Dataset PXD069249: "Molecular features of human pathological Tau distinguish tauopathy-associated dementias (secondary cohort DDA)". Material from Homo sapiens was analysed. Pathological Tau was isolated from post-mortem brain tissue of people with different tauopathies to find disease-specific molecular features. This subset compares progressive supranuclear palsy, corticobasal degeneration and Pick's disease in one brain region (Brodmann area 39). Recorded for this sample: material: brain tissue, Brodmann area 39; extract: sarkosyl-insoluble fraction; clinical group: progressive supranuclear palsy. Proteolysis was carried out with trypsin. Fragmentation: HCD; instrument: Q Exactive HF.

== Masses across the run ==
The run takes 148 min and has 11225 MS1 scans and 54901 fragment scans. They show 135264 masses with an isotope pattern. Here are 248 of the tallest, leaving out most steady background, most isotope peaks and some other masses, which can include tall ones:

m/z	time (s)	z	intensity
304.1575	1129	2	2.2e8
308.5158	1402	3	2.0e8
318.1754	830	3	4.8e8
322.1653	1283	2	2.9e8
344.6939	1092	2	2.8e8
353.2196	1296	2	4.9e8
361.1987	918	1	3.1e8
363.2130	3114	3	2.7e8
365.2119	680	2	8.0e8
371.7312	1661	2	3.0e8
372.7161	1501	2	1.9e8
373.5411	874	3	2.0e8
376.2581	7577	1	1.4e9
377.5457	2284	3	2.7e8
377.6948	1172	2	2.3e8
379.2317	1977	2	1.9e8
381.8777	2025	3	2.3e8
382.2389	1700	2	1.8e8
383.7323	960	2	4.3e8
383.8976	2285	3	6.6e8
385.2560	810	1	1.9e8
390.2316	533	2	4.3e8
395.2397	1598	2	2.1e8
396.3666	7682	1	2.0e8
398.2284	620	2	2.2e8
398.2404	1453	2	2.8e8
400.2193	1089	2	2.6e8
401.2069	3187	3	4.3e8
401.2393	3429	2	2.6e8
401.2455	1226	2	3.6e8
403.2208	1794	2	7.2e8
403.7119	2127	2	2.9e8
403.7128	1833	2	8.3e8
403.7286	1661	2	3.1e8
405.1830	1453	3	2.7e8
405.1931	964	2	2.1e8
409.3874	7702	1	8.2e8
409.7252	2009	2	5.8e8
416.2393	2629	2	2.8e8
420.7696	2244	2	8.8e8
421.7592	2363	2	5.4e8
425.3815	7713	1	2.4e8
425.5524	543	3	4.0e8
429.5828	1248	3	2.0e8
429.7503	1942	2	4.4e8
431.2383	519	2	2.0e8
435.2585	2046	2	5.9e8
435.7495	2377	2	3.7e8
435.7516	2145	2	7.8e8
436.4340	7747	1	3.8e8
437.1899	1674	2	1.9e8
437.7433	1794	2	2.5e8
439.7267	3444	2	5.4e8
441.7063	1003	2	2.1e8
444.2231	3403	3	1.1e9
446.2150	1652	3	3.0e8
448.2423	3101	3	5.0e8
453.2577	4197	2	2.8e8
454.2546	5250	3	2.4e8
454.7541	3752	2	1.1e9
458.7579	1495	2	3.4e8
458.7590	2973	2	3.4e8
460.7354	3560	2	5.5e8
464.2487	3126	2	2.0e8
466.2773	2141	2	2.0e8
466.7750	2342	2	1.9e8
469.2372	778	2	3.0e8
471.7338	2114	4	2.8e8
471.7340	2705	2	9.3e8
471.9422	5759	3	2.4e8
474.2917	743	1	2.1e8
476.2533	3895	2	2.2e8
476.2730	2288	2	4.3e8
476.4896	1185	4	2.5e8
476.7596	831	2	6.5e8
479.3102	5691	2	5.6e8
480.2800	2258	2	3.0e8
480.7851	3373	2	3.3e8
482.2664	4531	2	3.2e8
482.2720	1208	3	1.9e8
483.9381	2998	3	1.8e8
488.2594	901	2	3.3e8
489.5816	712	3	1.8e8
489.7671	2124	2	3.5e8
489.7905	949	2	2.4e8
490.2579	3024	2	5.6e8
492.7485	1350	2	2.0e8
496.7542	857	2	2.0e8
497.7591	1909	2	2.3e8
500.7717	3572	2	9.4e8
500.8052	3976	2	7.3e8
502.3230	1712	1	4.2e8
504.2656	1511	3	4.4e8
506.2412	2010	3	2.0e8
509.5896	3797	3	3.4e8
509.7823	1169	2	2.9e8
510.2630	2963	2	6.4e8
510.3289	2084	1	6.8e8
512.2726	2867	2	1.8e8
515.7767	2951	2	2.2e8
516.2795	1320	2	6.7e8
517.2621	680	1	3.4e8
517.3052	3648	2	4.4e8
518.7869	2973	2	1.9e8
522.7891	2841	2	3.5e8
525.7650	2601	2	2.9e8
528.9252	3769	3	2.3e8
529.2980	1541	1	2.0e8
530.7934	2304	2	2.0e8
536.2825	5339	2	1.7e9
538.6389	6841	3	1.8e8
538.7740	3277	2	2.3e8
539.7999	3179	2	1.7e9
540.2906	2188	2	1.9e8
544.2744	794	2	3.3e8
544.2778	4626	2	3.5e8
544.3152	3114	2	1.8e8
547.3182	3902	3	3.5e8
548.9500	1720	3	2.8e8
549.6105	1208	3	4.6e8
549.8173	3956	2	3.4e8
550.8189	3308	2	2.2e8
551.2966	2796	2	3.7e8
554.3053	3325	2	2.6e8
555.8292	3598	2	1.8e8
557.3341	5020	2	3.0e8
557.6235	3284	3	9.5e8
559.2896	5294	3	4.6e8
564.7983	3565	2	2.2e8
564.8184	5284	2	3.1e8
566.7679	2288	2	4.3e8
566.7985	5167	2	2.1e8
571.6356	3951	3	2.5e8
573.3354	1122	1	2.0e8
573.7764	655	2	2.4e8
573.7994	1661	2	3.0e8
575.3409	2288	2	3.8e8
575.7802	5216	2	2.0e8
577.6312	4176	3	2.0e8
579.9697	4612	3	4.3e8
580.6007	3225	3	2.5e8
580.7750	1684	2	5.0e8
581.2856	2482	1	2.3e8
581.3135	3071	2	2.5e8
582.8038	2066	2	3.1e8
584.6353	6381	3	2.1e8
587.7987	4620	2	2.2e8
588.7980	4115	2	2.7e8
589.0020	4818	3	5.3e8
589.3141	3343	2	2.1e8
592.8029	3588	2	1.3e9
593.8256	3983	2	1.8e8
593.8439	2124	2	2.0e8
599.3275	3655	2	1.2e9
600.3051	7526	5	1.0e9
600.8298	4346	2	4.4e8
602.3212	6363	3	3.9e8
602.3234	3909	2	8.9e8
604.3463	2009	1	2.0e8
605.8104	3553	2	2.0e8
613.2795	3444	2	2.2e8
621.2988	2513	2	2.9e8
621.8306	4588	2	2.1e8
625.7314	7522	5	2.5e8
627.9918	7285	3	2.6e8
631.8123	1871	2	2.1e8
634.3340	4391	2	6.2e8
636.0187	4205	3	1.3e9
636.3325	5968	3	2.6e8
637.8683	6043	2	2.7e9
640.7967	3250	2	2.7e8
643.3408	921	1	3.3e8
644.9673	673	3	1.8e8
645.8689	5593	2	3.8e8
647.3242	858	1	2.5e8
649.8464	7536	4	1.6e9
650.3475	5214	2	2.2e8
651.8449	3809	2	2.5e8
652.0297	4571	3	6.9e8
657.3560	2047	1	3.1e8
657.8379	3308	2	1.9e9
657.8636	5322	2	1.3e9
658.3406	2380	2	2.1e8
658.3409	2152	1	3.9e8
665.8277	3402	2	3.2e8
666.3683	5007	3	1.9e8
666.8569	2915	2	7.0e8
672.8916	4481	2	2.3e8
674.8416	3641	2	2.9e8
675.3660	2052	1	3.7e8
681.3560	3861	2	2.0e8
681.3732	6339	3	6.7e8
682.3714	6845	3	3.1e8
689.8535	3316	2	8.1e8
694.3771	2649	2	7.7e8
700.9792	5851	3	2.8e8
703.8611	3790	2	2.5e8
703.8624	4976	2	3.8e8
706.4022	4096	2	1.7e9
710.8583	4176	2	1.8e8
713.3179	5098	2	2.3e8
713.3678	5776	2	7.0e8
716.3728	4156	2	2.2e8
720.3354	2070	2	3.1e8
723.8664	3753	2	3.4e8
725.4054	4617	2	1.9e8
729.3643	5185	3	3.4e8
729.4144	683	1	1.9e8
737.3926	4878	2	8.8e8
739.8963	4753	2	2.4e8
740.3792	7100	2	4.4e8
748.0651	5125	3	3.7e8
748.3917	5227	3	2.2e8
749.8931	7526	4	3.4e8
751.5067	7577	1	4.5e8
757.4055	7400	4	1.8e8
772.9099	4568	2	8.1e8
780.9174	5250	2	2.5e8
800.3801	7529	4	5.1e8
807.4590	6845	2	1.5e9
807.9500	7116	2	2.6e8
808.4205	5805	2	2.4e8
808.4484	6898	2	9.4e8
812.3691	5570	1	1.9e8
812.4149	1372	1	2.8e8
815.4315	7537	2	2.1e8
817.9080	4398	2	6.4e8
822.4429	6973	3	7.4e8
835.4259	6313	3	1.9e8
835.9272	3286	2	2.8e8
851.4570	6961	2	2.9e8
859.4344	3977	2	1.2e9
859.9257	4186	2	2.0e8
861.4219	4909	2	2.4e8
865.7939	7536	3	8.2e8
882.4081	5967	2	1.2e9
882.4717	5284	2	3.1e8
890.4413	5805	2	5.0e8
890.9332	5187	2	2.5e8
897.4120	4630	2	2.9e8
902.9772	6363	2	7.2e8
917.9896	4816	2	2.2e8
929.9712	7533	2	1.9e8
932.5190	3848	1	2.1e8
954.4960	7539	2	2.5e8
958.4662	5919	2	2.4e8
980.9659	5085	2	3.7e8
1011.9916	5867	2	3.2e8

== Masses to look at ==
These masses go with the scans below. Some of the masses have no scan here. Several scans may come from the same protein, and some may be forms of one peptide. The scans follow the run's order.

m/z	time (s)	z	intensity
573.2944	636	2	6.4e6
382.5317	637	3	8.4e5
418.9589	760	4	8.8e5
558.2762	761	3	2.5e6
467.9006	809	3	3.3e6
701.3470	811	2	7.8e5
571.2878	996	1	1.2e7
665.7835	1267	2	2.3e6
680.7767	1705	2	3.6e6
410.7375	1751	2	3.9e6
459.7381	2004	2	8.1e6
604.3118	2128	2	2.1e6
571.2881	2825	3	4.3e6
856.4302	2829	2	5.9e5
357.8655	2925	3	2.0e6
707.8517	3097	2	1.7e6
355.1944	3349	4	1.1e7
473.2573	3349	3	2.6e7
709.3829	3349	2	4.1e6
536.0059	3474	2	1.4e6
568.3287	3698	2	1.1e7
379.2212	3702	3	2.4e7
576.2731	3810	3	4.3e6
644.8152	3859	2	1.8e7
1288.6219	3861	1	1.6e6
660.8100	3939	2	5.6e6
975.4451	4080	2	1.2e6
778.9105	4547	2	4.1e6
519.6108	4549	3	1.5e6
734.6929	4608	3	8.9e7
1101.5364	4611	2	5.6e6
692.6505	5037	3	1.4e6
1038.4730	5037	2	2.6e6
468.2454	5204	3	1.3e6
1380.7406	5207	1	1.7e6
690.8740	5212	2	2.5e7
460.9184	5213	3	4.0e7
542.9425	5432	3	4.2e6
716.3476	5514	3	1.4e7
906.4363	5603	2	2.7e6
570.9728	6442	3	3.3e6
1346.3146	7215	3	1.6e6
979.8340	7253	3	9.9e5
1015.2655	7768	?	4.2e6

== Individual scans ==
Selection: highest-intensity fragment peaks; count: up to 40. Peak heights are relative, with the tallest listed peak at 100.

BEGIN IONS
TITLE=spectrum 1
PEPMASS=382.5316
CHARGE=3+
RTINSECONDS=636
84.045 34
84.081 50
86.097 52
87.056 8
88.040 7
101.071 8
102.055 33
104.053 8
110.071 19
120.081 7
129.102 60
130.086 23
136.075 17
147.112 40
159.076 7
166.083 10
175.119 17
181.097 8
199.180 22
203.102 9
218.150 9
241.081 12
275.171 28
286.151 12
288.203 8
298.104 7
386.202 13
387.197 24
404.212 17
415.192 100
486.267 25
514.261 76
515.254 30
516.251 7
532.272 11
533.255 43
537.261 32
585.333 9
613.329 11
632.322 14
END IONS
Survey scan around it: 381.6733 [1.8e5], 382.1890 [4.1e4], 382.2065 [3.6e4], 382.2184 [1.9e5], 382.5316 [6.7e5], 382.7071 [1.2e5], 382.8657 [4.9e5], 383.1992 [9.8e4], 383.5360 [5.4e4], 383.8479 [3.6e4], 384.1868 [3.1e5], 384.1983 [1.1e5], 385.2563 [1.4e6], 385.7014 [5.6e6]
Candidate: REEVVEEGAK
Confidence: 99%
Protein: Microtubule-associated protein 1A (MAP1A, P78559)
Interpreted peaks: 84.045 = immonium E-H2O, 84.081 = immonium K-NH3, 102.055 = immonium E, 129.102 = y1-H2O, 130.086 = y1-NH3, 147.112 = y1, 218.150 = y2, 275.171 = y3, 286.151 = b2, 386.202 = y4-H2O, 387.197 = a3, 404.212 = y4, 415.192 = b3, 486.267 = a4, 514.261 = b4, 533.255 = y5, 585.333 = a5, 613.329 = b5, 632.322 = y6

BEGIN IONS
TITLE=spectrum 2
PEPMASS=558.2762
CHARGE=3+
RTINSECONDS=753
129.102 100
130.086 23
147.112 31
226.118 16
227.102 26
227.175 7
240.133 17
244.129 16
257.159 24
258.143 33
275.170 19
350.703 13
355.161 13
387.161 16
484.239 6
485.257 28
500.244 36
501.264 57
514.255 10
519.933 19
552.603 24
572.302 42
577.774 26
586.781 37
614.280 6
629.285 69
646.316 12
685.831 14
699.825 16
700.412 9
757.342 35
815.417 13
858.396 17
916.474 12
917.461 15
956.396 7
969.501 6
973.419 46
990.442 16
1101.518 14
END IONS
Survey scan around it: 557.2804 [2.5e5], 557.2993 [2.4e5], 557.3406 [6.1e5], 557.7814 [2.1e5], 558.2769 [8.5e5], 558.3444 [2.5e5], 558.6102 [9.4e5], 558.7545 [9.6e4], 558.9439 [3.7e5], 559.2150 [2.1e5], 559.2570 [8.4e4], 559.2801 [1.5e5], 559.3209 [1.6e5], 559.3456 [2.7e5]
Candidate: DRDLEQTDKAPEQK
Confidence: 99%
Protein: Microtubule-associated protein 1A (MAP1A, P78559)
Interpreted peaks: 129.102 = y1-H2O, 130.086 = y1-NH3, 147.112 = y1, 227.102 = internal PE, 244.129 = internal DK, 257.159 = y2-H2O, 258.143 = y2-NH3, 275.170 = y2, 350.703 = y6++, 355.161 = internal PEQ, 387.161 = b3, 484.239 = y4-NH3, 500.244 = b4, 501.264 = y4, 514.255 = y9-NH3++, 519.933 = y13+++, 552.603 = parent-NH3+++, 572.302 = y5, 577.774 = b10-H2O++, 586.781 = b10++, 629.285 = b5, 699.825 = b12++, 757.342 = b6, 815.417 = y7, 858.396 = b7, 916.474 = y8, 956.396 = b8-NH3, 973.419 = b8, 1101.518 = b9

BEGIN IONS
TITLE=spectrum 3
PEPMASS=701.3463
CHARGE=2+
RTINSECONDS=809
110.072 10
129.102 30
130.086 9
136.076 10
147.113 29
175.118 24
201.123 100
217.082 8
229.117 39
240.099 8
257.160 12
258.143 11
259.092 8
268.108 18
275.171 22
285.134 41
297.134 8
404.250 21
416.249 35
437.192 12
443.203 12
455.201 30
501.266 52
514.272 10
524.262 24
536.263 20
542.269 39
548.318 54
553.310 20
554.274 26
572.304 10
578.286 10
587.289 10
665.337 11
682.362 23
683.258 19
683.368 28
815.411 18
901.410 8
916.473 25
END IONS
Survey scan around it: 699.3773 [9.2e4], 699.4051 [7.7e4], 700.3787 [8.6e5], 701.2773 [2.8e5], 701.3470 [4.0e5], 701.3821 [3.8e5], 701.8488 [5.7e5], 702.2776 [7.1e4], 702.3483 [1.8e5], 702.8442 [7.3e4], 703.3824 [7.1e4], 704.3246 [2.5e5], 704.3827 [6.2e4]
Against scan 2, the neutral mass is about 271.13 Da lighter. The peaks in common include scan 2's y1, y2, y4, y5 and y8. Moved by the same mass: scan 2's b4 to 229.117 (b2 here).
Candidate: DLEQTDKAPEQK
Confidence: 99%
Protein: Microtubule-associated protein 1A (MAP1A, P78559)
Interpreted peaks: 129.102 = y1-H2O, 130.086 = y1-NH3, 147.113 = y1, 201.123 = a2, 217.082 = internal TD, 229.117 = b2, 257.160 = y2-H2O, 258.143 = y2-NH3, 275.171 = y2, 501.266 = y4, 572.304 = y5, 578.286 = y10-H2O++, 587.289 = y10++, 683.368 = y6-NH3, 916.473 = y8

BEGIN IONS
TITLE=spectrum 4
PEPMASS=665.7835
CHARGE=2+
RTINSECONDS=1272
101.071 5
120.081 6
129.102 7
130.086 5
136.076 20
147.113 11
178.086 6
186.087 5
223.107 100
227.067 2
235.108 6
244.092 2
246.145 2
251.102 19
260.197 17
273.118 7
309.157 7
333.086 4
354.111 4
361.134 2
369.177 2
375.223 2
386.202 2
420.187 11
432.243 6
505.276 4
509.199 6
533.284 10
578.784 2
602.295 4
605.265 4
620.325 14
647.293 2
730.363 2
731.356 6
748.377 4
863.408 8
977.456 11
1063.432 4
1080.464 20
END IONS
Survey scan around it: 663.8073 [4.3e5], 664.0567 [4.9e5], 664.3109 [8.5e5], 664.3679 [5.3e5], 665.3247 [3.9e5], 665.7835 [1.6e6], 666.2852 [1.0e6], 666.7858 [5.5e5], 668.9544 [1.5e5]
Candidate: SYCNDQSTGDIK
Confidence: 99%
Protein: Hypoxanthine-guanine phosphoribosyltransferase (HPRT1, P00492)
Interpreted peaks: 101.071 = immonium Q, 129.102 = y1-H2O, 130.086 = y1-NH3, 136.076 = immonium Y, 147.113 = y1, 223.107 = a2, 244.092 = internal DQ, 251.102 = b2, 260.197 = y2, 333.086 = internal CND, 354.111 = b3, 361.134 = internal STGD, 375.223 = y3, 432.243 = y4, 620.325 = y6, 731.356 = y7-NH3, 748.377 = y7, 863.408 = y8, 977.456 = y9, 1063.432 = y10-NH3, 1080.464 = y10

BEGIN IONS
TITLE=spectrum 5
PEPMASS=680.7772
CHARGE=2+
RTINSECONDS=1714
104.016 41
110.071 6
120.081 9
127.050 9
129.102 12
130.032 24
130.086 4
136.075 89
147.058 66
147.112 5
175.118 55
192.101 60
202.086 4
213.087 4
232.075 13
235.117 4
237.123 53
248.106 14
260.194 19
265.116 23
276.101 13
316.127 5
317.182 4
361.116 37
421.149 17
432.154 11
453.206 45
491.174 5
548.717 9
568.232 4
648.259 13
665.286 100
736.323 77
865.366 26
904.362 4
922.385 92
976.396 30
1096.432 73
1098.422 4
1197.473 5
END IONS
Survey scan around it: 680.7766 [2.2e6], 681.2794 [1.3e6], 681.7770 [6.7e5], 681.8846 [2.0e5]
Candidate: YTC(+71.04)GEAPDYDR
Confidence: 90%
Protein: Glutathione S-transferase Mu 3 (GSTM3, P21266)
Interpreted peaks: 136.075 = immonium Y, 175.118 = y1, 213.087 = internal PD, 232.075 = internal C(+71.04)G, 237.123 = a2, 248.106 = internal TC(+71.04)-CO, 265.116 = b2, 276.101 = internal TC(+71.04), 361.116 = internal C(+71.04)GE, 421.149 = b3-H2O, 432.154 = internal C(+71.04)GEA, 453.206 = y3, 491.174 = internal PDYD, 548.717 = y9++, 568.232 = y4, 648.259 = y5-NH3, 665.286 = y5, 736.323 = y6, 865.366 = y7, 922.385 = y8, 1096.432 = y9, 1197.473 = y10

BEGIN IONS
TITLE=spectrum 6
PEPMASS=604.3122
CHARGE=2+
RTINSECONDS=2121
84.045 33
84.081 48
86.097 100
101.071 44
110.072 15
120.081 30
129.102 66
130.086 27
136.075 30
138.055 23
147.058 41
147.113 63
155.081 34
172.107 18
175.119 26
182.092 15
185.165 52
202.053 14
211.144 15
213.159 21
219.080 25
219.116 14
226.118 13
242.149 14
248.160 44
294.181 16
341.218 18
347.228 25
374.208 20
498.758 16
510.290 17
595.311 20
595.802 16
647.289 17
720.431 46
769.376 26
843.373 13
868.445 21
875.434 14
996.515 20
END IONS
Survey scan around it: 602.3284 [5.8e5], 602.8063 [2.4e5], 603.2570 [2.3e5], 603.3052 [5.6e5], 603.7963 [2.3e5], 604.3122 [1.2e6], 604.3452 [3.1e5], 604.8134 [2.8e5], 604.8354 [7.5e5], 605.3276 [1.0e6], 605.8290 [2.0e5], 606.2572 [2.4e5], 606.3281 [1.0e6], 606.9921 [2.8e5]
Candidate: QANC(+71.04)PLYVTK
Confidence: 75%
Other possibilities: anything else (confidence 25%)
Protein: Dihydropyrimidinase-related protein 4 (DPYSL4, O14531), if the peptide is right
Interpreted peaks: 84.045 = immonium Q-NH3, 84.081 = immonium K-NH3, 86.097 = immonium L/I, 101.071 = a1, 129.102 = y1-H2O, 130.086 = y1-NH3, 136.075 = immonium Y, 147.113 = y1, 172.107 = a2, 182.092 = b2-H2O, 211.144 = internal PL, 248.160 = y2, 347.228 = y3, 374.208 = internal PLY, 510.290 = y4, 720.431 = y6, 843.373 = b7-H2O

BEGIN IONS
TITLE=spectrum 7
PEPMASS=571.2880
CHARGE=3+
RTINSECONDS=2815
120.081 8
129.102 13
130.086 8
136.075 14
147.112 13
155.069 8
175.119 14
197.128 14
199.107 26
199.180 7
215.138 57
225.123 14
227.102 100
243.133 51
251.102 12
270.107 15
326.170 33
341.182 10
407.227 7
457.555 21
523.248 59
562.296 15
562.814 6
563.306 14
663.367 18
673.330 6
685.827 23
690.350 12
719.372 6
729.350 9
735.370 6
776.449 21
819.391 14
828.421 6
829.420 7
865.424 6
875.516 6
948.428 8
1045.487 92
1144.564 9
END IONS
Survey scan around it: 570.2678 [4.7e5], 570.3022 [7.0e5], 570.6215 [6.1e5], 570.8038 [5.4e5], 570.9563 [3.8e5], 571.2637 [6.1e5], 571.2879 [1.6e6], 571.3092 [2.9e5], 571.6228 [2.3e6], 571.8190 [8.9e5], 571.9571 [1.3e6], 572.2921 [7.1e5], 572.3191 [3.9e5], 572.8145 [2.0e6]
Candidate: ELVPEVPEEQGSKDR
Confidence: 99%
Protein: Microtubule-associated protein 1A (MAP1A, P78559)
Interpreted peaks: 175.119 = y1, 197.128 = internal VP, 199.107 = internal PE-CO, 215.138 = a2, 225.123 = b2-H2O, 227.102 = internal PE, 243.133 = b2, 326.170 = internal VPE, 457.555 = y12+++, 523.248 = y9++, 562.296 = y5, 673.330 = y6-NH3, 685.827 = y12++, 690.350 = y6, 735.370 = y13++, 819.391 = y7, 948.428 = y8, 1045.487 = y9, 1144.564 = y10

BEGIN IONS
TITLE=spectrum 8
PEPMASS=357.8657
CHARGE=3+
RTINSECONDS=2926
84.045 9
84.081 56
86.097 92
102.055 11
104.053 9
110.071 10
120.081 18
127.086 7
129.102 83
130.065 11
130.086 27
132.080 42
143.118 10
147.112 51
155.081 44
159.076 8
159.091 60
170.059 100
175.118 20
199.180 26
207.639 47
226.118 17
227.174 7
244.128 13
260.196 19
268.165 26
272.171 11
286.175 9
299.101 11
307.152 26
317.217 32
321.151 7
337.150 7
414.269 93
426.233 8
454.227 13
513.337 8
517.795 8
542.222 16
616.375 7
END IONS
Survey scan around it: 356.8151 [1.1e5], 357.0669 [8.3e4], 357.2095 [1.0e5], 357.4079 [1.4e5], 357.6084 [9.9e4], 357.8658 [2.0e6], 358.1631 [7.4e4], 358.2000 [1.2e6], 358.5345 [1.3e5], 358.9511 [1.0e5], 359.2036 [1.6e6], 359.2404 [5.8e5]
Candidate: WEDKVPGLK
Confidence: 99%
Protein: Microtubule-associated protein 1A (MAP1A, P78559)
Interpreted peaks: 84.045 = immonium E-H2O, 84.081 = immonium K-NH3, 86.097 = immonium L/I, 102.055 = immonium E, 127.086 = internal PG-CO, 129.102 = y1-H2O, 130.086 = y1-NH3, 147.112 = y1, 155.081 = internal PG, 159.091 = immonium W, 207.639 = y4++, 244.128 = internal DK, 260.196 = y2, 268.165 = internal PGL, 317.217 = y3, 321.151 = b5-NH3++, 414.269 = y4, 513.337 = y5, 542.222 = b4-NH3

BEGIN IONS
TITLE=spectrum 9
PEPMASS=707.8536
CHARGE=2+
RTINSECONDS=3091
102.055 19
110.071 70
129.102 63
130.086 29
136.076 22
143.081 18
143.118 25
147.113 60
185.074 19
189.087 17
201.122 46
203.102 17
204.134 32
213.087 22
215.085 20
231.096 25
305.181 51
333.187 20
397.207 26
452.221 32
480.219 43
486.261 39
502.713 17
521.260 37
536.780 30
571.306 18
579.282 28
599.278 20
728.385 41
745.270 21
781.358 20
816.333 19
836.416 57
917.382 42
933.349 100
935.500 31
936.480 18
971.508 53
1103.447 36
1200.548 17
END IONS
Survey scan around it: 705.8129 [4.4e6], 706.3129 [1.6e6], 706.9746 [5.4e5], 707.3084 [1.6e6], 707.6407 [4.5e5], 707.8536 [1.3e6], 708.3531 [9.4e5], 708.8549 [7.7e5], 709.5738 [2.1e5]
Candidate: DLNHVCVISETGK
Confidence: 99%
Protein: Hypoxanthine-guanine phosphoribosyltransferase (HPRT1, P00492)
Interpreted peaks: 102.055 = immonium E, 110.071 = immonium H, 129.102 = y1-H2O, 130.086 = y1-NH3, 147.113 = y1, 201.122 = a2, 203.102 = internal ET-CO, 204.134 = y2, 213.087 = internal ET-H2O, 231.096 = internal ET, 305.181 = y3, 452.221 = a4, 480.219 = b4, 521.260 = y5, 536.780 = y10++, 579.282 = b5, 781.358 = b7, 836.416 = y8, 935.500 = y9

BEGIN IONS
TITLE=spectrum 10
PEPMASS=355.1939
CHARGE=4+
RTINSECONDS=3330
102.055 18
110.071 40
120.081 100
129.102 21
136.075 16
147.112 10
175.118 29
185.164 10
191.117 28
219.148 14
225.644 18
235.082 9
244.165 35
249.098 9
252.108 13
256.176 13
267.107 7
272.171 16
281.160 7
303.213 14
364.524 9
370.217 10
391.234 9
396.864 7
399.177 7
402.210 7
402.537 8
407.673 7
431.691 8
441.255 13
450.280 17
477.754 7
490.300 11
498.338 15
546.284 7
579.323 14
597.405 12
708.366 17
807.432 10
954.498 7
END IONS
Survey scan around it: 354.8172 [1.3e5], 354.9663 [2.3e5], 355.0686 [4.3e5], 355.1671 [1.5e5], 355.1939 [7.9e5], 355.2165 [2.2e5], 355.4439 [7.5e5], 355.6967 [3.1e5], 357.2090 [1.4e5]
Candidate: LVNHFVEEFKR
Confidence: 99%
Protein: Heat shock 70 kDa protein 1A (HSPA1A, P0DMV8)
Interpreted peaks: 102.055 = immonium E, 110.071 = immonium H, 120.081 = immonium F, 175.118 = y1, 185.164 = a2, 225.644 = y3++, 252.108 = internal NH, 281.160 = y4-H2O++, 303.213 = y2, 364.524 = y8+++, 399.177 = internal NHF, 402.537 = y9+++, 450.280 = y3, 477.754 = y7++, 546.284 = y8++, 579.323 = y4, 708.366 = y5, 807.432 = y6, 954.498 = y7

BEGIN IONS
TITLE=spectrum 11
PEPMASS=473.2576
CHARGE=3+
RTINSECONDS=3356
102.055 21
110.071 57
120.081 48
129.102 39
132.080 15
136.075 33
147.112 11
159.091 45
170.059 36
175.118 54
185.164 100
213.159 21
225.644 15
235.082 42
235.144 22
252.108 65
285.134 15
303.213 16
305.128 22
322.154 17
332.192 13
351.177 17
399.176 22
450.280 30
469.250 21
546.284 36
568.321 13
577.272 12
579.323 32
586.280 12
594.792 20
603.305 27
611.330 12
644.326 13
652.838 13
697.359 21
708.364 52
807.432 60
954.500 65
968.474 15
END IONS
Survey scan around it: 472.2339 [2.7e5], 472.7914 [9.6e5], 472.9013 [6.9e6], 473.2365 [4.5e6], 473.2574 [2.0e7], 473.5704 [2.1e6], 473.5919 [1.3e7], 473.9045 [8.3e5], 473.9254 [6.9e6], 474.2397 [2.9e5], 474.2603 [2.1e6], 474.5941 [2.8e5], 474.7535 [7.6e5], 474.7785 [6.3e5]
Same neutral mass as scan 10, in a different charge state and at about the same time. Shared peaks include scan 10's y2, y3, y3++, y4, y5, y6, y7 and y8++.
Candidate: LVNHFVEEFKR
Confidence: 99%
Protein: Heat shock 70 kDa protein 1A (HSPA1A, P0DMV8)
Interpreted peaks: 102.055 = immonium E, 110.071 = immonium H, 120.081 = immonium F, 175.118 = y1, 185.164 = a2, 213.159 = b2, 225.644 = y3++, 252.108 = internal NH, 285.134 = internal HF, 303.213 = y2, 351.177 = internal VNH, 399.176 = internal NHF, 450.280 = y3, 546.284 = y8++, 579.323 = y4, 594.792 = y9-NH3++, 603.305 = y9++, 611.330 = b5, 644.326 = y10-NH3++, 652.838 = y10++, 708.364 = y5, 807.432 = y6, 954.500 = y7, 968.474 = b8

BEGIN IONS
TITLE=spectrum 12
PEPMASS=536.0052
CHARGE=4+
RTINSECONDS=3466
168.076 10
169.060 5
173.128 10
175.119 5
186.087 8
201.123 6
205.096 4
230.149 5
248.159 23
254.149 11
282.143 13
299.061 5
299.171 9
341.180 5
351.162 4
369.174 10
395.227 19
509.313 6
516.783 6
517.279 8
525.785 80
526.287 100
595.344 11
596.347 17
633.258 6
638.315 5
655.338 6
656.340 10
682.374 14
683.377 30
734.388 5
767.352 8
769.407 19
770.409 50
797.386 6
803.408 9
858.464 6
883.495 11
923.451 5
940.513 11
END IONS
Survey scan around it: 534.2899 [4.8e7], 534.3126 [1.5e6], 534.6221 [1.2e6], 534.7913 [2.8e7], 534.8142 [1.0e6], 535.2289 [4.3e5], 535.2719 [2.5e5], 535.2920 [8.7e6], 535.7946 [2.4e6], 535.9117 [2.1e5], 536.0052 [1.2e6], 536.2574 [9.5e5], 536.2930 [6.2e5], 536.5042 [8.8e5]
Candidate: no confident match

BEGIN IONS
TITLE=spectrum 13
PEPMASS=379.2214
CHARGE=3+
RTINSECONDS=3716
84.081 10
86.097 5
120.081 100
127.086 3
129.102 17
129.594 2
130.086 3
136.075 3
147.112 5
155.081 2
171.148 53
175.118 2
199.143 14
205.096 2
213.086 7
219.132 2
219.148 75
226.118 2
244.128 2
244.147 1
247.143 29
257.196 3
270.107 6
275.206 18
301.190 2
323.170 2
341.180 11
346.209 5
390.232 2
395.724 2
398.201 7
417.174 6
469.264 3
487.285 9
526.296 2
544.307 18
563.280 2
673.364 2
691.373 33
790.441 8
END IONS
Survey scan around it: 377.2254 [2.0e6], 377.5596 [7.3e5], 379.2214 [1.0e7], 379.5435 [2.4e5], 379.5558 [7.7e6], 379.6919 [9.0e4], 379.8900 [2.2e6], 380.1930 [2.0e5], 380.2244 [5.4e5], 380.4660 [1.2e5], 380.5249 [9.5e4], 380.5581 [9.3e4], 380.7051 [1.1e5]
Candidate: VVFVFGPDKK
Confidence: 99%
Protein: Peroxiredoxin-6 (PRDX6, P30041)
Interpreted peaks: 84.081 = immonium K-NH3, 120.081 = immonium F, 127.086 = internal GP-CO, 129.102 = y1-H2O, 129.594 = y2-NH3++, 130.086 = y1-NH3, 147.112 = y1, 155.081 = internal GP, 171.148 = a2, 199.143 = b2, 205.096 = internal FG, 213.086 = internal PD, 219.148 = internal VF-CO, 244.128 = internal DK, 244.147 = y4++, 247.143 = internal VF, 257.196 = y2-H2O, 270.107 = internal GPD, 275.206 = y2, 341.180 = internal PDK, 346.209 = b3, 390.232 = y3, 395.724 = y7++, 398.201 = internal GPDK, 417.174 = internal FGPD, 487.285 = y4, 526.296 = y5-H2O, 544.307 = y5, 673.364 = y6-H2O, 691.373 = y6, 790.441 = y7

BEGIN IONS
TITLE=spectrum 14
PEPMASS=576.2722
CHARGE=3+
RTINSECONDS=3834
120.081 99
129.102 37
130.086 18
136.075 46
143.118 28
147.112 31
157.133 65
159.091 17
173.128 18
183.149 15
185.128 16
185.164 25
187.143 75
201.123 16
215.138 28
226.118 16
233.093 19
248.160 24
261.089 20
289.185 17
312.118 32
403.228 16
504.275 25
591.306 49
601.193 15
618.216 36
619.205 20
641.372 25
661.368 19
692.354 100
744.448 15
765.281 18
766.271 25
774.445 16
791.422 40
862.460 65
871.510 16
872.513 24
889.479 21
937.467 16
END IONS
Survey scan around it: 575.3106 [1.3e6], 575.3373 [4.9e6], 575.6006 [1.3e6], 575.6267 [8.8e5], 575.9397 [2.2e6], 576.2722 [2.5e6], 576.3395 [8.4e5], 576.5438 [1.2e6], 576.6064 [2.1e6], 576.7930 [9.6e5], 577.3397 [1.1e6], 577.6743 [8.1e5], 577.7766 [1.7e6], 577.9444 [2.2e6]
Candidate: MDENEFVAVTSTNAAK
Confidence: 95%
Protein: Dihydropyrimidinase-related protein 4 (DPYSL4, O14531)
Interpreted peaks: 120.081 = immonium F, 129.102 = y1-H2O, 130.086 = y1-NH3, 147.112 = y1, 201.123 = y2-NH3, 289.185 = y3, 403.228 = y4, 504.275 = y5, 591.306 = y6, 601.193 = b5-H2O, 619.205 = b5, 692.354 = y7, 766.271 = b6, 791.422 = y8, 862.460 = y9

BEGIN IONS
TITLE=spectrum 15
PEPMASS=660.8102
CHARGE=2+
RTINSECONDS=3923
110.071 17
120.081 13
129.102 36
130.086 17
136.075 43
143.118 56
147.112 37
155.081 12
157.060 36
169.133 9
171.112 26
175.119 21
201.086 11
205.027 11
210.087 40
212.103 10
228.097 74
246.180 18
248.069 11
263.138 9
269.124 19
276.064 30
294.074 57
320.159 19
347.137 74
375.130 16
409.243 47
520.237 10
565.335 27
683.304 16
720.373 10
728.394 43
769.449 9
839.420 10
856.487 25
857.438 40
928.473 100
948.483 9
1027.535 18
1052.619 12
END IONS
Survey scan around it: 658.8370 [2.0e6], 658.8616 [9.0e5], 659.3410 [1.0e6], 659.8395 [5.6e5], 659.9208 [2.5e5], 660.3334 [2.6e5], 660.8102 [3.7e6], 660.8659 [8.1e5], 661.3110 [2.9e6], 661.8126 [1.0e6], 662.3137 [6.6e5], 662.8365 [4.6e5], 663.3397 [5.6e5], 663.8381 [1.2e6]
Candidate: SC(+31.99)AVAEYGVYVK
Confidence: 85%
Other possibilities: anything else (confidence 15%)
Protein: Haptoglobin (HP, P00738) (or a close relative)
Interpreted peaks: 129.102 = y1-H2O, 130.086 = y1-NH3, 136.075 = immonium Y, 143.118 = internal AV-CO, 147.112 = y1, 171.112 = internal AV, 201.086 = internal AE, 205.027 = b2-H2O, 246.180 = y2, 263.138 = internal VY, 276.064 = b3-H2O, 294.074 = b3, 320.159 = internal YGV, 375.130 = b4-H2O, 409.243 = y3, 565.335 = y5, 728.394 = y6, 839.420 = y7-H2O, 857.438 = y7, 928.473 = y8, 1027.535 = y9

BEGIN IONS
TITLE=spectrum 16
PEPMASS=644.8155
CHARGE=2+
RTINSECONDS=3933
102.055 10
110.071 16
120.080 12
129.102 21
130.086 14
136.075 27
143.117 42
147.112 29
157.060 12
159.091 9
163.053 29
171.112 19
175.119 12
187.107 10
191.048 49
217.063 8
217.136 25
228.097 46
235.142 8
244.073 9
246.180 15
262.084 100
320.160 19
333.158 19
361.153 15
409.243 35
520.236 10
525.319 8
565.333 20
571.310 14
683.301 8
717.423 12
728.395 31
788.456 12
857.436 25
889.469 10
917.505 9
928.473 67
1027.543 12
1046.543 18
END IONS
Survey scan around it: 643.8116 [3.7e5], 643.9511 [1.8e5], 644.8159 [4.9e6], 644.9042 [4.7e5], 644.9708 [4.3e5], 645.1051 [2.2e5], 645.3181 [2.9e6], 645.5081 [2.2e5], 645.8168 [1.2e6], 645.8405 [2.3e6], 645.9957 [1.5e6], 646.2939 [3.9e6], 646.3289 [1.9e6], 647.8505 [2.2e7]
Compared with scan 15, this peptide measures about 31.99 Da lighter. Recurring here: scan 15's y1, y2, y3, y5, y6, y7, y8 and y9. Moved by the same mass: scan 15's b3 to 262.084.
Candidate: SCAVAEYGVYVK
Confidence: 99%
Protein: Haptoglobin (HP, P00738) (or a close relative)
Interpreted peaks: 102.055 = immonium E, 129.102 = y1-H2O, 130.086 = y1-NH3, 136.075 = immonium Y, 143.117 = internal AV-CO, 147.112 = y1, 163.053 = a2, 171.112 = internal AV, 191.048 = b2, 244.073 = b3-H2O, 246.180 = y2, 262.084 = b3, 320.160 = internal YGV, 333.158 = a4, 361.153 = b4, 409.243 = y3, 565.333 = y5, 728.395 = y6, 857.436 = y7, 928.473 = y8, 1027.543 = y9

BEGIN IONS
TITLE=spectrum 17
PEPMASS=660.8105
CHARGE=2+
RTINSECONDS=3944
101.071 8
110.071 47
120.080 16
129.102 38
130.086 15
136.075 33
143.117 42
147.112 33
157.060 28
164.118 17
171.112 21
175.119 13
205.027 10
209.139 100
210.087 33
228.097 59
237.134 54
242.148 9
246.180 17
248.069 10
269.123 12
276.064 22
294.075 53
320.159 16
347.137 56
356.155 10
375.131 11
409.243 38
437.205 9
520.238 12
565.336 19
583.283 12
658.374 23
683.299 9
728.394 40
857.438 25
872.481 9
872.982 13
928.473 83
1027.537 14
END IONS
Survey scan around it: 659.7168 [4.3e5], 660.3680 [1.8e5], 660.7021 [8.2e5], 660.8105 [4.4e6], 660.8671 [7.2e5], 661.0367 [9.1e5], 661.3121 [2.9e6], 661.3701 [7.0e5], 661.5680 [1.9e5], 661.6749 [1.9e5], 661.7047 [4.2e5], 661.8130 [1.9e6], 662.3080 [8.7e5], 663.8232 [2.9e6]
The same precursor as scan 15 and at about the same time. Recurring here: that scan's y1, y2, y3, y5, y6, y7, y8 and y9.
Candidate: SC(+31.99)AVAEYGVYVK
Confidence: 85%
Other possibilities: anything else (confidence 15%)
Protein: Haptoglobin (HP, P00738) (or a close relative)
Interpreted peaks: 129.102 = y1-H2O, 130.086 = y1-NH3, 136.075 = immonium Y, 147.112 = y1, 205.027 = b2-H2O, 242.148 = internal AVA, 246.180 = y2, 276.064 = b3-H2O, 294.075 = b3, 320.159 = internal YGV, 375.131 = b4-H2O, 409.243 = y3, 565.336 = y5, 728.394 = y6, 857.438 = y7, 928.473 = y8, 1027.537 = y9

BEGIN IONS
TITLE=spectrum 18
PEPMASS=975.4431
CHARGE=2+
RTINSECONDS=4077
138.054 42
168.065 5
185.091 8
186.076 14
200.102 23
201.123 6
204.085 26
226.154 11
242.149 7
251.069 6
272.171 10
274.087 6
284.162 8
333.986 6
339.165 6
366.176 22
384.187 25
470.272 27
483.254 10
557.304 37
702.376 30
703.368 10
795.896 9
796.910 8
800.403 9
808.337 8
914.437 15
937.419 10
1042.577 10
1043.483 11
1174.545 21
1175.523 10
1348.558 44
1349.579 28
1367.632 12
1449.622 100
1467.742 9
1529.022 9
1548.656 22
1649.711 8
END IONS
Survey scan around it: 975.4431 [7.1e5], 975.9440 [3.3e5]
Candidate: AQTTVTC(+71.04)MENGWSPTPR
Confidence: 90%
Protein: Complement factor H (CFH, P08603)
Interpreted peaks: 185.091 = internal SP, 200.102 = b2, 201.123 = internal TV, 272.171 = y2, 384.187 = b4-H2O, 470.272 = y4, 483.254 = b5-H2O, 557.304 = y5, 800.403 = y7, 914.437 = y8, 1043.483 = y9, 1174.545 = y10, 1348.558 = y11, 1449.622 = y12, 1649.711 = y14

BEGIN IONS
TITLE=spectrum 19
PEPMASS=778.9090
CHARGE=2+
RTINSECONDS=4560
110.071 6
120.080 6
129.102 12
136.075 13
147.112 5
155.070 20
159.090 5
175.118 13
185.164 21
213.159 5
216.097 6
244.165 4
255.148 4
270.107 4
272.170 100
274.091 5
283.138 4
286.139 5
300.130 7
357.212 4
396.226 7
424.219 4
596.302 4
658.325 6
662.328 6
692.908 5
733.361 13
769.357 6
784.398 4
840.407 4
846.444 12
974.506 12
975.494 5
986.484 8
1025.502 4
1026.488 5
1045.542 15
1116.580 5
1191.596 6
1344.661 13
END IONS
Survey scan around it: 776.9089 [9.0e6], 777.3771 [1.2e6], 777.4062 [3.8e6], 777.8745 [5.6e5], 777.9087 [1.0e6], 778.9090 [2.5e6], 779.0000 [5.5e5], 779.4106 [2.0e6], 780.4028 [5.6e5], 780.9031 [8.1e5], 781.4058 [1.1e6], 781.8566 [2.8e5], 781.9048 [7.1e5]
Candidate: IVGGNAAQLAQFDPR
Confidence: 99%
Protein: Glycerol-3-phosphate dehydrogenase [NAD(+)], cytoplasmic (GPD1, P21695)
Interpreted peaks: 120.080 = immonium F, 175.118 = y1, 185.164 = a2, 213.159 = b2, 255.148 = y2-NH3, 272.170 = y2, 300.130 = internal GGNA, 424.219 = b5-NH3, 662.328 = y5, 733.361 = y6, 846.444 = y7, 974.506 = y8, 1045.542 = y9, 1116.580 = y10, 1344.661 = y13

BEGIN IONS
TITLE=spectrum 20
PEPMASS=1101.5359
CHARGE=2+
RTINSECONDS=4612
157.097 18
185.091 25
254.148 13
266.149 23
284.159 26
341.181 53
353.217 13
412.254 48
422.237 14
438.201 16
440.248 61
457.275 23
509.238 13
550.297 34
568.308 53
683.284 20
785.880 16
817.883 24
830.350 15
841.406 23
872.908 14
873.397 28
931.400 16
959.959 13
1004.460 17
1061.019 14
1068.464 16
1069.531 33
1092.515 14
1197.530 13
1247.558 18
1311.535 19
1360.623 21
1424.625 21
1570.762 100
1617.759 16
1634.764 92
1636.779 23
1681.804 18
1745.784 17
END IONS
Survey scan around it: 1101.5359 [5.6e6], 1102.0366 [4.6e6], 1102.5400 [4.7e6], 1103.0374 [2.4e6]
Candidate: SPVGVQPILNEHTFC(+71.04)AGM(+15.99)SK
Confidence: 90%
Protein: Haptoglobin (HP, P00738)
Interpreted peaks: 157.097 = a2, 185.091 = b2, 254.148 = internal PVG, 266.149 = b3-H2O, 284.159 = b3, 341.181 = b4, 353.217 = internal PVGV, 412.254 = a5, 422.237 = b5-H2O, 438.201 = y4, 440.248 = b5, 509.238 = y5, 550.297 = b6-H2O, 568.308 = b6, 683.284 = y6, 817.883 = y14++, 830.350 = y7, 872.908 = y15-H2O++, 873.397 = y15-NH3++, 931.400 = y8, 959.959 = y17++, 1004.460 = y9-CH4SO, 1068.464 = y9, 1069.531 = parent-CH4SO++, 1311.535 = y11, 1360.623 = y12-CH4SO, 1424.625 = y12, 1570.762 = y14-CH4SO, 1634.764 = y14, 1745.784 = y15-NH3

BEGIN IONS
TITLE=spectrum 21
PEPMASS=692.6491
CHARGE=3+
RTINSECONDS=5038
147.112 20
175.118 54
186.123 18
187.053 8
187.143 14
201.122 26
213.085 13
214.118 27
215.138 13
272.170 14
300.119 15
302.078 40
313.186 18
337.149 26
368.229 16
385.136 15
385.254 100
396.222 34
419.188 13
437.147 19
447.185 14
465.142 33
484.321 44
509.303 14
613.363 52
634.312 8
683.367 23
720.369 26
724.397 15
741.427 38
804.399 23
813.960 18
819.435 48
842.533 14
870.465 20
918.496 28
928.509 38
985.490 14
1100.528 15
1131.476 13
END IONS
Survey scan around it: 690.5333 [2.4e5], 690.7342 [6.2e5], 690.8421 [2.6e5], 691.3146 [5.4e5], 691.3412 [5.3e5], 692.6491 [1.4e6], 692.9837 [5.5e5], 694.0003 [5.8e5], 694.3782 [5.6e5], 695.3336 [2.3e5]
Candidate: ESTFLDEGPDDEQEVPLR
Confidence: 90%
Protein: Microtubule-associated protein 1A (MAP1A, P78559)
Interpreted peaks: 175.118 = y1, 300.119 = b3-H2O, 368.229 = y3-NH3, 385.136 = internal GPDD, 385.254 = y3, 447.185 = b4-H2O, 484.321 = y4, 613.363 = y5, 724.397 = y6-NH3, 741.427 = y6, 870.465 = y7, 985.490 = y8, 1100.528 = y9

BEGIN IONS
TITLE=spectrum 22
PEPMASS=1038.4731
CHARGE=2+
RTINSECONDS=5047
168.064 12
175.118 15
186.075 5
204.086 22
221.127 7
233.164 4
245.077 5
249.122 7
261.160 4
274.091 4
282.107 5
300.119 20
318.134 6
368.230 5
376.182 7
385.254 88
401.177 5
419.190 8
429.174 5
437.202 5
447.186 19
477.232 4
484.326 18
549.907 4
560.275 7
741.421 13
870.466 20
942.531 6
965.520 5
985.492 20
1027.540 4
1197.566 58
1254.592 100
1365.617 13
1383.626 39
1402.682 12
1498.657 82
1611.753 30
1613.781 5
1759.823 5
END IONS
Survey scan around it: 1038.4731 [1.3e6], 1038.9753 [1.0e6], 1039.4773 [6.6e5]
The same neutral mass as scan 21, in a different charge state and at about the same time. Recurring here: scan 21's y1, y3, y4, y6, y7 and y8.
Candidate: ESTFLDEGPDDEQEVPLR
Confidence: 99%
Protein: Microtubule-associated protein 1A (MAP1A, P78559)
Interpreted peaks: 175.118 = y1, 221.127 = internal TF-CO, 233.164 = internal FL-CO, 245.077 = internal DE, 249.122 = internal TF, 261.160 = internal FL, 300.119 = b3-H2O, 318.134 = b3, 368.230 = y3-NH3, 376.182 = internal FLD, 385.254 = y3, 447.186 = b4-H2O, 477.232 = internal TFLD, 484.326 = y4, 560.275 = b5-H2O, 741.421 = y6, 870.466 = y7, 985.492 = y8, 1197.566 = y10, 1254.592 = y11, 1365.617 = y12-H2O, 1383.626 = y12, 1498.657 = y13, 1611.753 = y14

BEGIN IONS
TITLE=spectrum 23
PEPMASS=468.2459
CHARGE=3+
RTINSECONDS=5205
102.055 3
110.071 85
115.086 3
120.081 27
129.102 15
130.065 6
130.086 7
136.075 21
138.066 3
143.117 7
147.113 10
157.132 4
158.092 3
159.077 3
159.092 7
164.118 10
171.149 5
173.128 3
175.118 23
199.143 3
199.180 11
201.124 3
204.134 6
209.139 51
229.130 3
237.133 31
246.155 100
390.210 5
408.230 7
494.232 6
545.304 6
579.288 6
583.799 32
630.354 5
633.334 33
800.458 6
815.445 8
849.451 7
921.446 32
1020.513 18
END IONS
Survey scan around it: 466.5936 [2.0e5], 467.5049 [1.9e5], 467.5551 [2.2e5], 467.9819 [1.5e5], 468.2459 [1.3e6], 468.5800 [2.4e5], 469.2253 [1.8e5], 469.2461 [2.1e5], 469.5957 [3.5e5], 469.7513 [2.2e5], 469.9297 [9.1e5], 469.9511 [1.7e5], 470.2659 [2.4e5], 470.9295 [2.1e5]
Candidate: unknown

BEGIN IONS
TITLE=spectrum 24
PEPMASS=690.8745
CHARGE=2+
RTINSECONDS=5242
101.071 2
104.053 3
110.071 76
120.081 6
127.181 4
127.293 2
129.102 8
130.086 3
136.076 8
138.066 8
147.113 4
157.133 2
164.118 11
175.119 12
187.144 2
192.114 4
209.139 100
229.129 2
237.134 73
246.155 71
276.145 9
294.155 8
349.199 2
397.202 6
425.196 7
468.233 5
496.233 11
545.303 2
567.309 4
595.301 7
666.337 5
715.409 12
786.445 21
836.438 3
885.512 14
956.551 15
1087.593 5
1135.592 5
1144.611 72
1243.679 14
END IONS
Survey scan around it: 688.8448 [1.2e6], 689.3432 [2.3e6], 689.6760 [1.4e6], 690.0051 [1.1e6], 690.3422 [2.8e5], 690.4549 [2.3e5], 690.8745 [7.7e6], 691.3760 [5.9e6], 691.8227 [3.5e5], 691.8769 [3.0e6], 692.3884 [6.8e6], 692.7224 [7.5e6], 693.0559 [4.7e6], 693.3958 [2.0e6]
Candidate: HVGMAVAGLLADAR
Confidence: 99%
Protein: Proteasome subunit alpha type-3 (PSMA3, P25788)
Interpreted peaks: 104.053 = immonium M, 110.071 = immonium H, 175.119 = y1, 209.139 = a2, 229.129 = y2-NH3, 237.134 = b2, 246.155 = y2, 276.145 = b3-H2O, 294.155 = b3, 349.199 = y7-H2O++, 397.202 = a4, 425.196 = b4, 496.233 = b5, 545.303 = y5, 567.309 = a6, 595.301 = b6, 666.337 = b7, 715.409 = y7, 786.445 = y8, 836.438 = b9, 885.512 = y9, 956.551 = y10, 1087.593 = y11, 1135.592 = b12, 1144.611 = y12, 1243.679 = y13

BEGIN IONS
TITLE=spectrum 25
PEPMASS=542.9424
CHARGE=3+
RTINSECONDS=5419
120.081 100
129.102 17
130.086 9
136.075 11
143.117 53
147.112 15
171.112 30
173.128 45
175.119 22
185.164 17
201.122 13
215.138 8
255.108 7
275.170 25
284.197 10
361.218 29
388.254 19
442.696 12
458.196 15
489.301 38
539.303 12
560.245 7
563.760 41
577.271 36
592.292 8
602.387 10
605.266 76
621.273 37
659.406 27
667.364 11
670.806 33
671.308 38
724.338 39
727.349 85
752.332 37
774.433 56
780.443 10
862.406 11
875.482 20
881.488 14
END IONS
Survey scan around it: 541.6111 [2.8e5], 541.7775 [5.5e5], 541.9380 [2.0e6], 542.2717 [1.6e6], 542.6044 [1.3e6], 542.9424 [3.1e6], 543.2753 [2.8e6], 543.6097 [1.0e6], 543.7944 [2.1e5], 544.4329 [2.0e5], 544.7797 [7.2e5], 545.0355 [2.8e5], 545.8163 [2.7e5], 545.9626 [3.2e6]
Candidate: SIEEACLTLQHLNR
Confidence: 90%
Protein: Microtubule-associated protein 1A (MAP1A, P78559)
Interpreted peaks: 173.128 = a2, 175.119 = y1, 201.122 = b2, 539.303 = y4, 667.364 = y5, 780.443 = y6, 881.488 = y7

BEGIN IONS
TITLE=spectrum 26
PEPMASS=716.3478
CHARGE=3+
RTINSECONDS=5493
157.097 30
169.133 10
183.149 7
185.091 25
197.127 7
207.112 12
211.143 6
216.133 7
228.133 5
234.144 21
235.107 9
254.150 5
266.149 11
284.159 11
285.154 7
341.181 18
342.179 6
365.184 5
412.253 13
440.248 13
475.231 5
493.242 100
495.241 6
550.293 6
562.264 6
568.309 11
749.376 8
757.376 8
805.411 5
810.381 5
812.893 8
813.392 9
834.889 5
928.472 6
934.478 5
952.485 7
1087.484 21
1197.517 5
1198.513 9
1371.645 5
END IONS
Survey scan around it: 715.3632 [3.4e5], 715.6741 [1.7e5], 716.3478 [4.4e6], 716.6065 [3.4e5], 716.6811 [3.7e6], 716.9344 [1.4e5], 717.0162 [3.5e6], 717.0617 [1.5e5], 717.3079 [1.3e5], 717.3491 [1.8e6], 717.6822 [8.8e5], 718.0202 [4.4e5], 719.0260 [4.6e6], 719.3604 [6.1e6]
Candidate: SPVGVQPILNEHTFC(+31.99)AGMSK
Confidence: 35%
Other possibilities: anything else (confidence 65%)
Protein: Haptoglobin (HP, P00738), if the peptide is right
Interpreted peaks: 157.097 = a2, 169.133 = internal PV-CO, 183.149 = internal PI-CO, 185.091 = b2, 197.127 = internal PV, 211.143 = internal PI, 216.133 = y2-H2O, 228.133 = internal VQ, 234.144 = y2, 254.150 = internal PVG, 266.149 = b3-H2O, 284.159 = b3, 285.154 = internal GVQ, 341.181 = b4, 365.184 = y3, 412.253 = a5, 440.248 = b5, 475.231 = y5-H2O, 493.242 = y5, 550.293 = b6-H2O, 568.309 = b6

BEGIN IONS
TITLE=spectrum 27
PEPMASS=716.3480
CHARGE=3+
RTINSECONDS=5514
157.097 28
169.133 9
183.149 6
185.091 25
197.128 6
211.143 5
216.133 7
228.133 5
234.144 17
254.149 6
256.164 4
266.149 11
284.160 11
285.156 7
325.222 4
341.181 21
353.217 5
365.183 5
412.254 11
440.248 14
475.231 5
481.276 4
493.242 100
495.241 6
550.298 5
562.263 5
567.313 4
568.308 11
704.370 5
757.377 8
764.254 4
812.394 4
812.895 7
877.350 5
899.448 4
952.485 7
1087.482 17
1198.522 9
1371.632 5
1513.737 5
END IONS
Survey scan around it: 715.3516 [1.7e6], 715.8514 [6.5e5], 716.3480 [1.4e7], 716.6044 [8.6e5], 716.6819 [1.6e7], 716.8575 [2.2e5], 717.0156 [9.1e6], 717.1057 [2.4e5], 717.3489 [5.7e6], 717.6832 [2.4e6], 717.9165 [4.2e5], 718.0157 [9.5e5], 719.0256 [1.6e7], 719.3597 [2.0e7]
Candidate: SPVGVQPILNEHTFC(+31.99)AGMSK
Confidence: 35%
Other possibilities: anything else (confidence 65%)
Protein: Haptoglobin (HP, P00738), if the peptide is right
Interpreted peaks: 157.097 = a2, 169.133 = internal PV-CO, 183.149 = internal PI-CO, 185.091 = b2, 197.128 = internal PV, 211.143 = internal PI, 216.133 = y2-H2O, 228.133 = internal VQ, 234.144 = y2, 254.149 = internal PVG, 256.164 = a3, 266.149 = b3-H2O, 284.160 = b3, 285.156 = internal GVQ, 341.181 = b4, 353.217 = internal PVGV, 365.183 = y3, 412.254 = a5, 440.248 = b5, 475.231 = y5-H2O, 481.276 = internal PVGVQ, 493.242 = y5, 550.298 = b6-H2O, 567.313 = internal PILNE, 568.308 = b6, 704.370 = internal PILNEH

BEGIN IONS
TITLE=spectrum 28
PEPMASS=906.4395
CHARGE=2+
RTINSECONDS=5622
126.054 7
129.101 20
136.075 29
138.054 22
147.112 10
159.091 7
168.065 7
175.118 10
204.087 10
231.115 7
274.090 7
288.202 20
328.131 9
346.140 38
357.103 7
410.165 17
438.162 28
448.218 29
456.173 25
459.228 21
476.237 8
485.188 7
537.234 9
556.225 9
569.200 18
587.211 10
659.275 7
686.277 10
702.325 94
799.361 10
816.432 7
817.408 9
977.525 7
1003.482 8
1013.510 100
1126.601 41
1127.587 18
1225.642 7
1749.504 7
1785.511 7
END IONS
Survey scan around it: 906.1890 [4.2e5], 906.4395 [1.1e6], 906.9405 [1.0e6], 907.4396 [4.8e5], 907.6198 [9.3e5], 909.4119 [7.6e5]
Candidate: D(-18.01)GDSVMVLPTIPEEEAK
Confidence: 35%
Other possibilities: DGD(-18.01)SVMVLPTIPEEEAK (confidence 35%); DGDS(-18.01)VMVLPTIPEEEAK (confidence 15%)
Protein: Peroxiredoxin-6 (PRDX6, P30041)
Interpreted peaks (first sequence): 129.101 = y1-H2O, 147.112 = y1, 231.115 = internal VM, 357.103 = b4, 438.162 = b5-H2O, 456.173 = b5, 476.237 = y4, 485.188 = internal PEEE, 556.225 = internal PEEEA, 569.200 = b6-H2O, 587.211 = b6, 686.277 = b7, 702.325 = y6, 799.361 = b8, 1013.510 = y9, 1126.601 = y10

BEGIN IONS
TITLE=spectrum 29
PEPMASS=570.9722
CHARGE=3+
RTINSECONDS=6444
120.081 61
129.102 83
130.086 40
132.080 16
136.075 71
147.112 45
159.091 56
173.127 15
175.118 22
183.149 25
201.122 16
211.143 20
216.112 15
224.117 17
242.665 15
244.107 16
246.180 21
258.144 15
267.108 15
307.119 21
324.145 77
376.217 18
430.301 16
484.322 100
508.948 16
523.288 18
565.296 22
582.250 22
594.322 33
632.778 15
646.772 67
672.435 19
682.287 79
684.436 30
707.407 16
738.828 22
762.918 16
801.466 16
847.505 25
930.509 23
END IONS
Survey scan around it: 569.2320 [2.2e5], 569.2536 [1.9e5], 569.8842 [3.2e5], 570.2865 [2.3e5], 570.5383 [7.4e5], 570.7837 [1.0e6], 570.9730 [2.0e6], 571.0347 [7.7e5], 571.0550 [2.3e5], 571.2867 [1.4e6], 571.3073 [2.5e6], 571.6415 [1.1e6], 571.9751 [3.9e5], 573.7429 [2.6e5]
Candidate: WHESIKEELEALVK
Confidence: 99%
Protein: Dihydropyrimidinase-related protein 4 (DPYSL4, O14531)
Interpreted peaks: 129.102 = y1-H2O, 130.086 = y1-NH3, 147.112 = y1, 159.091 = immonium W, 246.180 = y2, 324.145 = b2, 430.301 = y4, 508.948 = y13+++, 565.296 = parent-NH3+++, 672.435 = y6, 762.918 = y13++, 801.466 = y7, 930.509 = y8
Apparently also in the isolation window: KGDTFSCMVGHEALPLAFTQK [z=4] - 376.217 = y3, 523.288 = y4, 594.322 = y5, 707.407 = y6

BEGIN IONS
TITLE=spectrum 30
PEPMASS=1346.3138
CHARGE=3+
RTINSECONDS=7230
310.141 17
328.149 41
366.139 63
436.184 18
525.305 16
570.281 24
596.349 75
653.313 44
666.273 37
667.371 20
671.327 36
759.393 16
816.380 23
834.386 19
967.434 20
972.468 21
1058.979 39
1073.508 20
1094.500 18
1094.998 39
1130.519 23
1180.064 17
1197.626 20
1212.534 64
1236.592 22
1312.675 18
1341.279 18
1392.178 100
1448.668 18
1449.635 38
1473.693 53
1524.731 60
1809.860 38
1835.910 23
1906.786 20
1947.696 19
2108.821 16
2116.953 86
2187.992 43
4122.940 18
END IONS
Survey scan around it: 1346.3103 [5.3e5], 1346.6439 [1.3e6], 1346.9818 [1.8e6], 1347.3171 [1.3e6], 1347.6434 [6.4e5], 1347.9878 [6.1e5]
Candidate: VYGTPETELTYPTNIVAAPLAEEEHVSSATSITEC(+71.04)DK
Confidence: 40%
Other possibilities: anything else (confidence 60%)
Protein: Microtubule-associated protein 1A (MAP1A, P78559), if the peptide is right
Interpreted peaks: 328.149 = internal TPE, 436.184 = y3, 666.273 = y5, 967.434 = y8, 972.468 = b9-H2O, 1058.979 = y19++, 1073.508 = b10-H2O, 1094.500 = y20++, 1094.998 = y20++ isotope, 1212.534 = y11, 1392.178 = y26++, 1448.668 = y13, 1473.693 = y27++, 2116.953 = y19, 2187.992 = y20

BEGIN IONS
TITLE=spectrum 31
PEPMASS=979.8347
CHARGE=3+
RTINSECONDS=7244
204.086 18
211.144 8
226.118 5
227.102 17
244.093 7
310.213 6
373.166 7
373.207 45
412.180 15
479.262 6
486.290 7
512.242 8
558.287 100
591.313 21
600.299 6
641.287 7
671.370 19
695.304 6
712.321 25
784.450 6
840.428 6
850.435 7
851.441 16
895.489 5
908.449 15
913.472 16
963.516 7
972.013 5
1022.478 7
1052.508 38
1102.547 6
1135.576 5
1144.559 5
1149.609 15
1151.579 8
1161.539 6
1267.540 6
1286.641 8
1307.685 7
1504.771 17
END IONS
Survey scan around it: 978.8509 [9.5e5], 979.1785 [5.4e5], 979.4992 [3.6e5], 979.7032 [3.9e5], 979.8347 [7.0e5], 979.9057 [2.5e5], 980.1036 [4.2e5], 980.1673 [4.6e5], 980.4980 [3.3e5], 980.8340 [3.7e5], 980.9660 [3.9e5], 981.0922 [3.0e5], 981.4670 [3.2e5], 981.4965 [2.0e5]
Candidate: SPQAQEAPVNIDEGLTGCTIQLLPAQDK via the M+1 peak
Confidence: 90%
Protein: Microtubule-associated protein 1A (MAP1A, P78559)
Interpreted peaks: 373.166 = y3-NH3, 412.180 = internal PAQD, 512.242 = b5, 558.287 = y5, 641.287 = b6, 671.370 = y6, 695.304 = b7-NH3, 712.321 = b7, 784.450 = y7, 895.489 = y8-NH3, 908.449 = b9, 1022.478 = b10, 1135.576 = b11

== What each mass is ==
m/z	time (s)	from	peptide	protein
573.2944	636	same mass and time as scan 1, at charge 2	REEVVEEGAK	MAP1A
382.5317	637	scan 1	REEVVEEGAK	MAP1A
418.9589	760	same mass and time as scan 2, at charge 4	DRDLEQTDKAPEQK	MAP1A
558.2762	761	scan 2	DRDLEQTDKAPEQK	MAP1A
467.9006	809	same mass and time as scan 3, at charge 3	DLEQTDKAPEQK	MAP1A
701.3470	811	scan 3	DLEQTDKAPEQK	MAP1A
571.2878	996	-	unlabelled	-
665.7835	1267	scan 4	SYCNDQSTGDIK	HPRT1
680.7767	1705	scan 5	YTC(+71.04)GEAPDYDR	GSTM3
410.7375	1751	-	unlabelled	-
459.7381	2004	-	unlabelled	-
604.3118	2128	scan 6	QANC(+71.04)PLYVTK (uncertain)	DPYSL4, if the peptide is right
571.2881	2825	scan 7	ELVPEVPEEQGSKDR	MAP1A
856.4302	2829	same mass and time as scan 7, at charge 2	ELVPEVPEEQGSKDR	MAP1A
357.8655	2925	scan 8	WEDKVPGLK	MAP1A
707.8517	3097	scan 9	DLNHVCVISETGK	HPRT1
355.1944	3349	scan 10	LVNHFVEEFKR	HSPA1A
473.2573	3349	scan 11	LVNHFVEEFKR	HSPA1A
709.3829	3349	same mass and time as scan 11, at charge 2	LVNHFVEEFKR	HSPA1A
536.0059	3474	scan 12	unlabelled	-
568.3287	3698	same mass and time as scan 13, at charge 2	VVFVFGPDKK	PRDX6
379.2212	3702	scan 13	VVFVFGPDKK	PRDX6
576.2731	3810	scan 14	MDENEFVAVTSTNAAK	DPYSL4
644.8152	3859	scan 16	SCAVAEYGVYVK	HP (or a close relative)
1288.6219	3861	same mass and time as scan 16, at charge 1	SCAVAEYGVYVK	HP (or a close relative)
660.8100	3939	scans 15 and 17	SC(+31.99)AVAEYGVYVK	HP (or a close relative)
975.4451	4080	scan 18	AQTTVTC(+71.04)MENGWSPTPR	CFH
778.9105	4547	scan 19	IVGGNAAQLAQFDPR	GPD1
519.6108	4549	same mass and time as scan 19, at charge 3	IVGGNAAQLAQFDPR	GPD1
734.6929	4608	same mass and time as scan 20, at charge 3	SPVGVQPILNEHTFC(+71.04)AGM(+15.99)SK	HP
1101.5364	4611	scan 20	SPVGVQPILNEHTFC(+71.04)AGM(+15.99)SK	HP
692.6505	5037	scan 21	ESTFLDEGPDDEQEVPLR	MAP1A
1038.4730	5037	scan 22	ESTFLDEGPDDEQEVPLR	MAP1A
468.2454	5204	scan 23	unlabelled	-
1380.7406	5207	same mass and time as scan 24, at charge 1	HVGMAVAGLLADAR	PSMA3
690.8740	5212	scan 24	HVGMAVAGLLADAR	PSMA3
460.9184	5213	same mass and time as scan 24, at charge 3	HVGMAVAGLLADAR	PSMA3
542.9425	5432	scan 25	SIEEACLTLQHLNR	MAP1A
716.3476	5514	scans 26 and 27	SPVGVQPILNEHTFC(+31.99)AGMSK (only a guess)	HP, if the peptide is right
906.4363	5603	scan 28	D(-18.01)GDSVMVLPTIPEEEAK (site uncertain)	PRDX6
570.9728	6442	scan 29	WHESIKEELEALVK	DPYSL4
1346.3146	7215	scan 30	VYGTPETELTYPTNIVAAPLAEEEHVSSATSITEC(+71.04)DK (only a guess)	MAP1A, if the peptide is right
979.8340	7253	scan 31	SPQAQEAPVNIDEGLTGCTIQLLPAQDK via the M+1 peak	MAP1A
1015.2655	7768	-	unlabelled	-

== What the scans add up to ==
- Scans 1, 2, 3, 7, 8, 21, 22, 25 and 31: 8 peptides of Microtubule-associated protein 1A (MAP1A, P78559). These scans cover residues 155-168, 337-346, 594-608, 1069-1096, 1342-1350, 1520-1533 and 1726-1743 of its 2803 residues. Scan 30 may belong here too.
- Scans 4 and 9: 2 peptides of Hypoxanthine-guanine phosphoribosyltransferase (HPRT1, P00492). These scans cover residues 104-115 and 201-213 of its 218 residues.
- Scans 13 and 28: 2 peptides of Peroxiredoxin-6 (PRDX6, P30041). These scans cover residues 133-142 and 183-199 of its 224 residues.
- Scans 14 and 29: 2 peptides of Dihydropyrimidinase-related protein 4 (DPYSL4, O14531). These scans cover residues 144-157 and 375-390 of its 572 residues. Scan 6 may belong here too.
- Scans 15, 16, 17 and 20: 2 peptides of Haptoglobin (HP, P00738). These scans cover residues 326-345 and 380-391 of its 406 residues. 1 of the peptides could also come from a close relative. Scans 26 and 27 may belong here too.